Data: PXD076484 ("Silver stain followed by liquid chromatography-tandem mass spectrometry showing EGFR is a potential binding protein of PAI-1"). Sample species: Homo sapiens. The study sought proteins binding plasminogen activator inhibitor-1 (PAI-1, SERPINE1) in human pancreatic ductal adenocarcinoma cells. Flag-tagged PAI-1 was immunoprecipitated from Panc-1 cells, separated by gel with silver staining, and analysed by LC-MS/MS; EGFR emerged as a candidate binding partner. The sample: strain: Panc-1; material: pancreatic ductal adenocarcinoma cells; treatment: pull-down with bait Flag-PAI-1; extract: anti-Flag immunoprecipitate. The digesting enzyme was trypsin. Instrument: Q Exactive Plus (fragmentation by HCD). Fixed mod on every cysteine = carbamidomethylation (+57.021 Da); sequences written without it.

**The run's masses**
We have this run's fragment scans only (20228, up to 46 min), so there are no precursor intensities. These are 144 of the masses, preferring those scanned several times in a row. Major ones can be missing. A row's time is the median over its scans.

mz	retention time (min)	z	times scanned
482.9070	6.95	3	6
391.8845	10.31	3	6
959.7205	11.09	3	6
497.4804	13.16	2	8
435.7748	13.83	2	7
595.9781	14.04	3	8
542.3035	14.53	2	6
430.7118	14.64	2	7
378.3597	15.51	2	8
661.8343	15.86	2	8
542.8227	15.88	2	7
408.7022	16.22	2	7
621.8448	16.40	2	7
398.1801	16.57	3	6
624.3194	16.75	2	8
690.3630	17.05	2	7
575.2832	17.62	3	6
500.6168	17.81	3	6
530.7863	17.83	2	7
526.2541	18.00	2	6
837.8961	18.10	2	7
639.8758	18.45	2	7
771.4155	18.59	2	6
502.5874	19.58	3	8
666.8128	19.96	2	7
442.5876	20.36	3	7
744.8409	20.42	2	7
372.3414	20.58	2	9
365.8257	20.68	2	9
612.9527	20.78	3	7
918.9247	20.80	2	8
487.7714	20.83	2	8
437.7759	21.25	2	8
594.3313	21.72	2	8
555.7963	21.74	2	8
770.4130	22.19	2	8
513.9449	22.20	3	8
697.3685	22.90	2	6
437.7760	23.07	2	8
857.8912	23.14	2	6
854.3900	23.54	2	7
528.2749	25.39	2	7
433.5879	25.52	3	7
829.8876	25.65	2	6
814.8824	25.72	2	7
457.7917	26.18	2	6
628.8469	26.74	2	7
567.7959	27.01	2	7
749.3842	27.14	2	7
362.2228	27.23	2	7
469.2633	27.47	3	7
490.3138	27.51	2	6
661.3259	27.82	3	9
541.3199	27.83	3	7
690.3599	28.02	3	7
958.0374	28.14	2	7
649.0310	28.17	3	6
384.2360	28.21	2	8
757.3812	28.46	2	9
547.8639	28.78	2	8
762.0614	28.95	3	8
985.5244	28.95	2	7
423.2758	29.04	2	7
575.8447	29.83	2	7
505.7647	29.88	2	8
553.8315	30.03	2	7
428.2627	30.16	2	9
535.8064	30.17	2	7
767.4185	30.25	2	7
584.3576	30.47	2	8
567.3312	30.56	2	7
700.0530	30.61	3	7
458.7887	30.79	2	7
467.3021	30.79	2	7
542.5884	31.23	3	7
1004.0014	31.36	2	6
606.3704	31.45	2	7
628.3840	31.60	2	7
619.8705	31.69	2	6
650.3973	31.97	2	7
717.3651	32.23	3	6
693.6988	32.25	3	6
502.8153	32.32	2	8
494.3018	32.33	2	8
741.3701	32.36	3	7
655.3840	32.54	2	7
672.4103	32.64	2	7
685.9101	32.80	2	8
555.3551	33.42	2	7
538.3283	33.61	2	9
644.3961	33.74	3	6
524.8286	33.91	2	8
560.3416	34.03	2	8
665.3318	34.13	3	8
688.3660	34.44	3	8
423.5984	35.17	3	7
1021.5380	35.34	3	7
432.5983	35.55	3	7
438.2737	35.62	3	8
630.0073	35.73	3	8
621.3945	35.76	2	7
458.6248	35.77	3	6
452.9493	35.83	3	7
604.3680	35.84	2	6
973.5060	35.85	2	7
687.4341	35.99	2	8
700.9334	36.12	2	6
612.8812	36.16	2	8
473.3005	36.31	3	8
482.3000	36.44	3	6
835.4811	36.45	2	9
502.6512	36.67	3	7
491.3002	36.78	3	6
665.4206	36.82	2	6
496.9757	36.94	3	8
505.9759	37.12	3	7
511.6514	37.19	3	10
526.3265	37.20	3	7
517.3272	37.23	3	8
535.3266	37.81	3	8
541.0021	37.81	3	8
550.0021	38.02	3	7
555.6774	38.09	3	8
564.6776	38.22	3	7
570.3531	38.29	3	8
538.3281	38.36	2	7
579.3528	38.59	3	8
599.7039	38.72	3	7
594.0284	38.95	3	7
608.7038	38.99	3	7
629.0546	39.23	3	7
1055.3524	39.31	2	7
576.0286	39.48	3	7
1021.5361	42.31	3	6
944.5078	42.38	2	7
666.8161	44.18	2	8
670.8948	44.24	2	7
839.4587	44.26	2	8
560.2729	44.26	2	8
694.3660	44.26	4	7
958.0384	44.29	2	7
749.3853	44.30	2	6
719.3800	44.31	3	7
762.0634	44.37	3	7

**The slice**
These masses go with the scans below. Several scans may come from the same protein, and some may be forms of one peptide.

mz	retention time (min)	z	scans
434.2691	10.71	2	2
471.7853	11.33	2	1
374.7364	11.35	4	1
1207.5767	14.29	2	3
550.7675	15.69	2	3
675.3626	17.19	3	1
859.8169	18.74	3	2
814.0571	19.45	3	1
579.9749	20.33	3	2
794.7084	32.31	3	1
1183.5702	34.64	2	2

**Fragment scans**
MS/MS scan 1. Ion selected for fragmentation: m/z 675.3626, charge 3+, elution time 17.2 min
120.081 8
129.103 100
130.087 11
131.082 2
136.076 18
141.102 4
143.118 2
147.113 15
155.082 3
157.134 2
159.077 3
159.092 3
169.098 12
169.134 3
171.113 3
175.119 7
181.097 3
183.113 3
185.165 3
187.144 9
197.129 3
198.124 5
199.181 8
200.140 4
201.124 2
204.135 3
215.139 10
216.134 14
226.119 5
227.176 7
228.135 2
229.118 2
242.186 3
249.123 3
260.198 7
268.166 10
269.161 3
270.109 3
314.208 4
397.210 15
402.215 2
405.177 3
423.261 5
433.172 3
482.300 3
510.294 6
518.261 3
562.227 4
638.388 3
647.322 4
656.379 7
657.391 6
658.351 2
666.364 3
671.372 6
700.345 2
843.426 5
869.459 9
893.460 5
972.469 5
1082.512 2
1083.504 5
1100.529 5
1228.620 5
Assignment: ASKPAVEIKQEGDTFYIK
ID confidence: confident, 99%
Protein: Cellular retinoic acid-binding protein 2 (CRABP2, P29373)
Peak identities: 129.103 y1-H2O | 136.076 imm Y | 147.113 y1 | 397.210 int PAVE | 130.087 y1-NH3 | 268.166 int PAV | 869.459 y15++ | 120.081 imm F | 260.198 y2 | 510.294 int PAVEI | 671.372 y5 | 972.469 y8 | 1100.529 y9 | 1083.504 y9-NH3 | 843.426 y7 | 1228.620 y10 | 423.261 y3 | 242.186 y2-H2O | 638.388 int PAVEIK | 159.077 b2 | 269.161 b3-H2O | 131.082 a2 | 228.135 b5++ | 1082.512 y9-H2O

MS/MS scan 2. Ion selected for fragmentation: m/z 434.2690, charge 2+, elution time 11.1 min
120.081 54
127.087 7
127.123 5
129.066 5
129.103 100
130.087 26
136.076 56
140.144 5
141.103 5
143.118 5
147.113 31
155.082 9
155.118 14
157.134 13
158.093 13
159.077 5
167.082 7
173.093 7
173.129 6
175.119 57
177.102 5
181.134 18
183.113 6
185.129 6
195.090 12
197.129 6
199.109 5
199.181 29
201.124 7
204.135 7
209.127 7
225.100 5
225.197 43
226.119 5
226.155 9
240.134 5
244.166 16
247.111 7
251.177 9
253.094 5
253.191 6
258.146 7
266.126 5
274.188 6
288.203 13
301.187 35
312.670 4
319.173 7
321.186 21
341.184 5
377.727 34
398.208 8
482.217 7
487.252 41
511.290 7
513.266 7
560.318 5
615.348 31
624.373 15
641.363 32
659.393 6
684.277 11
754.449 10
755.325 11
Assignment: not identified

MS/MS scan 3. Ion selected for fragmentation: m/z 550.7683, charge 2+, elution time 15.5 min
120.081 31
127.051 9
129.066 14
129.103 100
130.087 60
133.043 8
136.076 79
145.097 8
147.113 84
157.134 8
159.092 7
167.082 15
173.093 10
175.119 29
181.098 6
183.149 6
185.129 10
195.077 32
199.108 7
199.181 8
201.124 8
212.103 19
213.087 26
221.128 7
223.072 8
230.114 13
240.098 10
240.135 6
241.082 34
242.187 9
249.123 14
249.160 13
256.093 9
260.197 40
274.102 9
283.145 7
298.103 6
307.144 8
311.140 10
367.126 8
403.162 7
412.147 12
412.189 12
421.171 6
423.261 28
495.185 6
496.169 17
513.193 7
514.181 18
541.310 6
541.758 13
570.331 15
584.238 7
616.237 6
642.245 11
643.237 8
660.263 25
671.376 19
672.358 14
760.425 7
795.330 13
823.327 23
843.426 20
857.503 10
Against scan 1, this peptide measures about 923.54 Da lighter. The peaks in common include scan 1's y1, y2, y3, y5 and y7.
Assignment: QEGDTFYIK
ID confidence: confident, 99%
Protein: Cellular retinoic acid-binding protein 2 (CRABP2, P29373)
Peak identities: 129.103 y1-H2O | 147.113 y1 | 136.076 imm Y | 130.087 y1-NH3 | 260.197 y2 | 241.082 b2-NH3 | 120.081 imm F | 423.261 y3 | 660.263 b6-H2O | 823.327 b7-H2O | 843.426 y7 | 671.376 y5 | 514.181 b5-NH3 | 570.331 y4 | 249.123 int TF | 541.758 prec-H2O++ | 230.114 a2 | 412.147 b4-H2O | 412.189 int TFY | 311.140 int FY | 240.098 b2-H2O | 274.102 int GDT | 242.187 y2-H2O | 256.093 int GDT-H2O | 513.193 b5-H2O | 221.128 int TF-CO | 283.145 int FY-CO | 421.171 int GDTF | 298.103 b3-NH3

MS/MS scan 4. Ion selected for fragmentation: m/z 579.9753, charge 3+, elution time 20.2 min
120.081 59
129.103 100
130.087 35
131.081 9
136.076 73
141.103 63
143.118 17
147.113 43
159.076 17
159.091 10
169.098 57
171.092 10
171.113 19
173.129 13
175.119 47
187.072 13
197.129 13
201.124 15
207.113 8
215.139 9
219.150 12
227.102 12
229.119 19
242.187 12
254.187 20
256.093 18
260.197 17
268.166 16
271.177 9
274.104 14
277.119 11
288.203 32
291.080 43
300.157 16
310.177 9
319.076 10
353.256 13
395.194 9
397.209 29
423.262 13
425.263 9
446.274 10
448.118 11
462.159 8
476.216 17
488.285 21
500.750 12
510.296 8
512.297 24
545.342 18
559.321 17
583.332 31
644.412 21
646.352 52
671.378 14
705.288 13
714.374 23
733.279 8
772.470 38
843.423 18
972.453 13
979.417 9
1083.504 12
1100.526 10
Compared with scan 1, this peptide measures about 286.16 Da lighter. Recurring here: that scan's y1, y2, y3, y5, y7 and y9.
Assignment: PAVEIKQEGDTFYIK
ID confidence: confident, 99%
Protein: Cellular retinoic acid-binding protein 2 (CRABP2, P29373)
Peak identities: 129.103 y1-H2O | 136.076 imm Y | 141.103 a2 | 120.081 imm F | 169.098 b2 | 147.113 y1 | 130.087 y1-NH3 | 397.209 b4 | 843.423 y7 | 256.093 int GDT-H2O | 260.197 y2 | 268.166 b3 | 300.157 int AVE | 671.378 y5 | 274.104 int GDT | 423.262 y3 | 1083.504 y9-NH3 | 242.187 y2-H2O | 1100.526 y9 | 510.296 b5

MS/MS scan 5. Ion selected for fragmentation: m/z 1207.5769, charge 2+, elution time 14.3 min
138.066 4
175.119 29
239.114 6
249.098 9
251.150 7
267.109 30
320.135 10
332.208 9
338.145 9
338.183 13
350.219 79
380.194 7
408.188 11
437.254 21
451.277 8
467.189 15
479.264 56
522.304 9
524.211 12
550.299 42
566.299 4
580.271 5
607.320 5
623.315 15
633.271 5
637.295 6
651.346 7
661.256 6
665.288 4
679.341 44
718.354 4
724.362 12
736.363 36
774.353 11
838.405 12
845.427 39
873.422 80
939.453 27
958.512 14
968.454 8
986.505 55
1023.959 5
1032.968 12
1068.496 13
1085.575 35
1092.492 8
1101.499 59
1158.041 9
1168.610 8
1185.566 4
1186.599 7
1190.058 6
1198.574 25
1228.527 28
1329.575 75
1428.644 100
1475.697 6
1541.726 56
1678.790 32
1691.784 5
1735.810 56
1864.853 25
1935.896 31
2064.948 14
Assignment: VLHEAEGHIVTCETNTGEVYR
ID confidence: confident, 99%
Protein: Small nuclear ribonucleoprotein Sm D3 (SNRPD3, P62318)
Peak identities: 1428.644 y12 | 873.422 b8 | 350.219 b3 | 1329.575 y11 | 1101.499 y19++ | 1541.726 y13 | 1735.810 y15 | 479.264 b4 | 986.505 b9 | 679.341 b6 | 550.299 b5 | 845.427 a8 | 736.363 b7 | 1085.575 b10 | 1678.790 y14 | 1935.896 y17 | 267.109 int HE | 175.119 y1 | 1228.527 y10 | 939.453 y8 | 1864.853 y16 | 1198.574 prec-H2O++ | 437.254 y3 | 467.189 int HEAE | 623.315 y5 | 958.512 a9 | 2064.948 y18 | 338.183 y2 | 1068.496 y9 | 724.362 y6 | 838.405 y7 | 1032.968 y18++ | 320.135 int HEA-H2O | 1158.041 y20++ | 332.208 b3-H2O | 249.098 int HE-H2O | 338.145 int HEA | 522.304 a5 | 1168.610 b11-H2O | 968.454 y17++ | 1092.492 y19-H2O++ | 651.346 a6 | 380.194 int LHE | 251.150 int LH | 1475.697 b13 | 239.114 int HE-CO | 1023.959 y18-H2O++ | 665.288 y11++ | 718.354 b7-H2O | 566.299 y4

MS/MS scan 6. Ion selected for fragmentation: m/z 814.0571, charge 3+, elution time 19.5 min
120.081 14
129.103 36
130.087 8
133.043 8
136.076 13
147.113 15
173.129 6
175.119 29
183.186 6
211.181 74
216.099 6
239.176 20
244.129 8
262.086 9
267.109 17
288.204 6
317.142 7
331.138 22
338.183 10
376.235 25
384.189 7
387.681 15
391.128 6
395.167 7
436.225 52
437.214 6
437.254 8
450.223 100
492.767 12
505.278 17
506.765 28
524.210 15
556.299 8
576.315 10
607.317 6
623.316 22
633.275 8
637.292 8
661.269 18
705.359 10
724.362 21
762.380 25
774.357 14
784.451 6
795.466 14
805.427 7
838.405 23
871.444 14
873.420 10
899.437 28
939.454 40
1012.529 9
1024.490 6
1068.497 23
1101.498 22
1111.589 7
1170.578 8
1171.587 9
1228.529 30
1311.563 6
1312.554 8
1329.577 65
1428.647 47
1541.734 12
Compared with scan 5, the neutral mass is about 26.01 Da heavier. Recurring here: that scan's y7, y8, y9, y10, y11, y12, y13 and y19++. Shifted by that mass: scan 5's b3 to 376.235, b4 to 505.278, b5 to 576.315, b6 to 705.359, b7 to 762.380.
Assignment: (+26.02)-VLHEAEGHIVTCETNTGEVYR
ID confidence: probable, 85%
Protein: Small nuclear ribonucleoprotein Sm D3 (SNRPD3, P62318)
Peak identities: 450.223 b8++ | 211.181 a2 | 1329.577 y11 | 1428.647 y12 | 939.454 y8 | 1228.529 y10 | 175.119 y1 | 506.765 b9++ | 899.437 b8 | 762.380 b7 | 376.235 b3 | 1068.497 y9 | 838.405 y7 | 1101.498 y19++ | 623.316 y5 | 724.362 y6 | 239.176 b2 | 267.109 int HE | 505.278 b4 | 871.444 a8 | 136.076 imm Y | 1541.734 y13 | 705.359 b6 | 576.315 b5 | 338.183 y2 | 262.086 int TC | 1012.529 b9 | 556.299 b10++ | 1312.554 y11-NH3 | 437.254 y3 | 133.043 imm C(cam) | 395.167 int AEGH | 1111.589 b10 | 437.214 int EGHI | 1311.563 y11-H2O | 216.099 int TN | 391.128 int TCE

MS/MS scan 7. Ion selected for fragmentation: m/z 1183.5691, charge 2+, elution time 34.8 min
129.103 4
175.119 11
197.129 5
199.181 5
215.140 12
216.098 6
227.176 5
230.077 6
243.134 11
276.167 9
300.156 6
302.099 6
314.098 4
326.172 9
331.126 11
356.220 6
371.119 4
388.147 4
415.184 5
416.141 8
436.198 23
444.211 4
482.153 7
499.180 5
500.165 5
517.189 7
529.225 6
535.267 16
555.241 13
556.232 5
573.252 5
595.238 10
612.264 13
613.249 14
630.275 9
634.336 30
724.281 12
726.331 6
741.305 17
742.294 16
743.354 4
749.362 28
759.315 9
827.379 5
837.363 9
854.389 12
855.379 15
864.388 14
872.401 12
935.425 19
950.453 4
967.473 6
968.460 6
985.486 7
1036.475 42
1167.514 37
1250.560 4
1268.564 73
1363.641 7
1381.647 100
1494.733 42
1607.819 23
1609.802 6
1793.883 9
Assignment: ELTNDGELILTMTADDVVCTR
ID confidence: confident, 99%
Protein: Cellular retinoic acid-binding protein 2 (CRABP2, P29373)
Peak identities: 1381.647 y12 | 1268.564 y11 | 1494.733 y13 | 1036.475 y9 | 1167.514 y10 | 634.336 y5 | 749.362 y6 | 436.198 y3 | 1607.819 y14 | 935.425 y8 | 741.305 b7-H2O | 742.294 b7-NH3 | 535.267 y4 | 855.379 b8-NH3 | 864.388 y7 | 613.249 b6-NH3 | 555.241 b5-H2O | 612.264 b6-H2O | 215.140 a2 | 854.389 b8-H2O | 872.401 b8 | 175.119 y1 | 331.126 int TND | 243.134 b2 | 630.275 b6 | 1793.883 y16 | 759.315 b7 | 276.167 y2 | 326.172 b3-H2O | 416.141 int NDGE | 1363.641 y12-H2O | 985.486 b9 | 216.098 int TN | 968.460 b9-NH3 | 356.220 int ELI | 230.077 int ND | 967.473 b9-H2O | 300.156 int GEL | 302.099 int DGE | 227.176 int LI | 415.184 int DGEL | 573.252 b5 | 199.181 int LI-CO | 388.147 int TNDG | 1250.560 y11-H2O | 444.211 int LTND

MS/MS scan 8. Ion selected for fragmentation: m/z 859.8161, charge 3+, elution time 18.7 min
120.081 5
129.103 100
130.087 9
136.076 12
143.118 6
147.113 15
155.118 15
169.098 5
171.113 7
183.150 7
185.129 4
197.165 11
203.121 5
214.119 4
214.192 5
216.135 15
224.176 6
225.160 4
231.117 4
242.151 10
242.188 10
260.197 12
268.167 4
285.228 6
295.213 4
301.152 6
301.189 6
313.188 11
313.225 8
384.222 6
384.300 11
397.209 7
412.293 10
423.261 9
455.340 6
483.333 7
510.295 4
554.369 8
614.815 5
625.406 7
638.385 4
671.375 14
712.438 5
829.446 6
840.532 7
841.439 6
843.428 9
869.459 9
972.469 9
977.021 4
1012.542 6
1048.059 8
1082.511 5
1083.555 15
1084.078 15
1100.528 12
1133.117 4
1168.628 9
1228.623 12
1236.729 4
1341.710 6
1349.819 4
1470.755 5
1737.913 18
Relative to scan 1, this peptide measures about 553.36 Da heavier. Shared peaks include scan 1's y2, y3, y5, y7, y8, y9, y10 and y15++. Moved by the same mass: that scan's b2 to 712.438 (b8 here).
Assignment: KIAVAAASKPAVEIKQEGDTFYIK
ID confidence: confident, 99%
Protein: Cellular retinoic acid-binding protein 2 (CRABP2, P29373)
Peak identities: 129.103 y1-H2O | 1737.913 y15 | 216.135 int SK | 147.113 y1 | 671.375 y5 | 136.076 imm Y | 260.197 y2 | 1100.528 y9 | 1228.623 y10 | 313.188 int SKP | 384.300 a4 | 242.188 b2 | 412.293 b4 | 242.151 int AVA | 423.261 y3 | 869.459 y15++ | 843.428 y7 | 1168.628 y22++ | 972.469 y8 | 130.087 y1-NH3 | 313.225 b3 | 1048.059 y19++ | 554.369 b6 | 625.406 b7 | 171.113 int AV | 840.532 b9 | 397.209 int PAVE | 483.333 b5 | 285.228 a3 | 301.152 int AAAS | 224.176 b2-H2O | 384.222 int ASKP | 1341.710 y11 | 143.118 int AV-CO | 1012.542 y18++ | 169.098 int PA | 214.192 a2 | 1082.511 y9-H2O | 614.815 y10++ | 1470.755 y12 | 120.081 imm F | 712.438 b8 | 268.167 int PAV | 510.295 int PAVEI | 1236.729 b13 | 295.213 b3-H2O | 638.385 int PAVEIK | 214.119 int AAA | 977.021 y17++ | 225.160 b2-NH3 | 1349.819 b14 | 1133.117 y21++ | 185.129 int IA

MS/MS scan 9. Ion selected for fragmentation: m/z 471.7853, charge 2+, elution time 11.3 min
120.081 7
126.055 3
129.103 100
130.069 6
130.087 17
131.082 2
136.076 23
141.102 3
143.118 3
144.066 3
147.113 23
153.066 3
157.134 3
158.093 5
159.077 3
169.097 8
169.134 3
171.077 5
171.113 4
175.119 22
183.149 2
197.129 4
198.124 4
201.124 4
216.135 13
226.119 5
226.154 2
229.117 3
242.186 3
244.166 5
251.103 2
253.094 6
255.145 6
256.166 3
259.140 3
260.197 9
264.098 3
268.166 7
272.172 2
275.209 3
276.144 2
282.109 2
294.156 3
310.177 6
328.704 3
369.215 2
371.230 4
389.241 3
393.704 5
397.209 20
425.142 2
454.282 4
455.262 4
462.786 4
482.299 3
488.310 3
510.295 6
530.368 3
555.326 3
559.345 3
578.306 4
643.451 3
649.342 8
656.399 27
Against scan 1, the neutral mass is about 1081.51 Da lighter. Recurring here: scan 1's b2, y1 and y2. Moved by the same mass, divided by the ion's charge: that scan's y15++ to 328.704 (y6++ here).
Assignment: ASKPAVEIK
ID confidence: confident, 99%
Protein: Cellular retinoic acid-binding protein 2 (CRABP2, P29373)
Peak identities: 129.103 y1-H2O | 656.399 y6 | 147.113 y1 | 397.209 int PAVE | 130.087 y1-NH3 | 260.197 y2 | 268.166 int PAV | 510.295 int PAVEI | 455.262 b5 | 371.230 y3-H2O | 389.241 y3 | 488.310 y4 | 242.186 y2-H2O | 159.077 b2 | 559.345 y5 | 328.704 y6++ | 131.082 a2

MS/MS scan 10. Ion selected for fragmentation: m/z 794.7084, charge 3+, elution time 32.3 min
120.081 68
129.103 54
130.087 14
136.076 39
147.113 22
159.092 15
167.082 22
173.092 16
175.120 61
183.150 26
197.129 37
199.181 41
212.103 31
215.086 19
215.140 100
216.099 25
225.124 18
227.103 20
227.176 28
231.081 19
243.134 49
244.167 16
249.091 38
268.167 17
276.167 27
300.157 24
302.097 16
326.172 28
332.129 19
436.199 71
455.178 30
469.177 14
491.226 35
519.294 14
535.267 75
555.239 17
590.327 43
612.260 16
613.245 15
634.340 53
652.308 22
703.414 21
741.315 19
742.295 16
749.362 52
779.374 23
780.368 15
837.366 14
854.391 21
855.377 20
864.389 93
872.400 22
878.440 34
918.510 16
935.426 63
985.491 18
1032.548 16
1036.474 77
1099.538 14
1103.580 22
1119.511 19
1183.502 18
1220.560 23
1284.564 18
Against scan 7, the neutral mass is about 15.98 Da heavier. Recurring here: that scan's y2, y3, y4, y5, y6, y7, y8 and y9. Moved by the same mass: that scan's y10 to 1183.502, y11 to 1284.564.
Assignment: ELTNDGELILTM(+15.99)TADDVVCTR
ID confidence: confident, 99%
Protein: Cellular retinoic acid-binding protein 2 (CRABP2, P29373)
Peak identities: 215.140 a2 | 864.389 y7 | 1036.474 y9 | 535.267 y4 | 436.199 y3 | 935.426 y8 | 175.120 y1 | 634.340 y5 | 749.362 y6 | 243.134 b2 | 199.181 int LI-CO | 249.091 int TM(+15.99) | 326.172 b3-H2O | 227.176 int LI | 276.167 y2 | 216.099 int TN | 300.157 int GEL | 1220.560 y11-CH4SO | 872.400 b8 | 854.391 b8-H2O | 855.377 b8-NH3 | 1119.511 y10-CH4SO | 231.081 int TM(+15.99)-H2O | 1284.564 y11 | 985.491 b9 | 225.124 b2-H2O | 1183.502 y10 | 555.239 b5-H2O | 742.295 b7-NH3 | 173.092 int TA | 302.097 int DGE | 612.260 b6-H2O | 613.245 b6-NH3

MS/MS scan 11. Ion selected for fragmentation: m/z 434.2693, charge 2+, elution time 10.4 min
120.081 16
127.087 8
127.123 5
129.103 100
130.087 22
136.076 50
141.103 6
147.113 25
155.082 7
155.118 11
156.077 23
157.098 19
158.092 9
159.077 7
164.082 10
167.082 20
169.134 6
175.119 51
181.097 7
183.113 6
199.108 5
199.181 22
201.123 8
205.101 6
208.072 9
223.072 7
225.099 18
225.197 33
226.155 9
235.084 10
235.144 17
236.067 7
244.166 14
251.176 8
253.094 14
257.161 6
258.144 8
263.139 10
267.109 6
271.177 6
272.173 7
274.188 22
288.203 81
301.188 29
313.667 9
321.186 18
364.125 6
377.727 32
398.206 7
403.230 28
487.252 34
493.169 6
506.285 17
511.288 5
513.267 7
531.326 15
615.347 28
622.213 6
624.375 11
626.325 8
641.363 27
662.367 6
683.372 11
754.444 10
Assignment: no confident match

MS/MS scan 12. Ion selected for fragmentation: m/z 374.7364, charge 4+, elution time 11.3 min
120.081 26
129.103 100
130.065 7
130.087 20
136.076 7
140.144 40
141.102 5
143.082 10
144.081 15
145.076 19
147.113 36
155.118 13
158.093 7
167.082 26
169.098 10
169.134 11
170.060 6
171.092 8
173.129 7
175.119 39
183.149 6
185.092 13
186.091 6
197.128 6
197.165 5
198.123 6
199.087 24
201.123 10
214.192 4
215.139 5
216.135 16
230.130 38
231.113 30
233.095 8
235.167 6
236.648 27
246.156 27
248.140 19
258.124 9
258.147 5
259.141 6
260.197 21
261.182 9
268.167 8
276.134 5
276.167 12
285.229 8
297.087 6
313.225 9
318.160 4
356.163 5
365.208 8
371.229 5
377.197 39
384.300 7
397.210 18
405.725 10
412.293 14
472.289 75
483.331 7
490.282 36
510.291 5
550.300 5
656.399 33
Relative to scan 9, the neutral mass is about 553.36 Da heavier. Shared peaks include that scan's y1, y2 and y6.
Assignment: KIAVAAASKPAVEIK
ID confidence: probable, 90%
Protein: Cellular retinoic acid-binding protein 2 (CRABP2, P29373)
Peak identities: 129.103 y1-H2O | 147.113 y1 | 656.399 y6 | 260.197 y2 | 130.087 y1-NH3 | 412.293 b4 | 313.225 b3 | 285.229 a3 | 384.300 a4 | 483.331 b5 | 371.229 y3-H2O | 214.192 a2

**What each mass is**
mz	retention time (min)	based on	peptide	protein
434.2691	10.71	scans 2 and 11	unlabelled	-
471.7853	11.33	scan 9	ASKPAVEIK	CRABP2
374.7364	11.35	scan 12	KIAVAAASKPAVEIK	CRABP2
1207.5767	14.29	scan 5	VLHEAEGHIVTCETNTGEVYR	SNRPD3
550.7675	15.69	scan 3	QEGDTFYIK	CRABP2
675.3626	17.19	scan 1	ASKPAVEIKQEGDTFYIK	CRABP2
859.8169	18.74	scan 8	KIAVAAASKPAVEIKQEGDTFYIK	CRABP2
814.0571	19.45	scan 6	(+26.02)-VLHEAEGHIVTCETNTGEVYR	SNRPD3
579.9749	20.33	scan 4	PAVEIKQEGDTFYIK	CRABP2
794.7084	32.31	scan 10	ELTNDGELILTM(+15.99)TADDVVCTR	CRABP2
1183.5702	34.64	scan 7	ELTNDGELILTMTADDVVCTR	CRABP2

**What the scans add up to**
- Scans 1, 3, 4, 7, 8, 9, 10 and 12: 7 peptides of Cellular retinoic acid-binding protein 2 (CRABP2, P29373). These scans cover residues 31-54 and 113-133 of its 138 residues.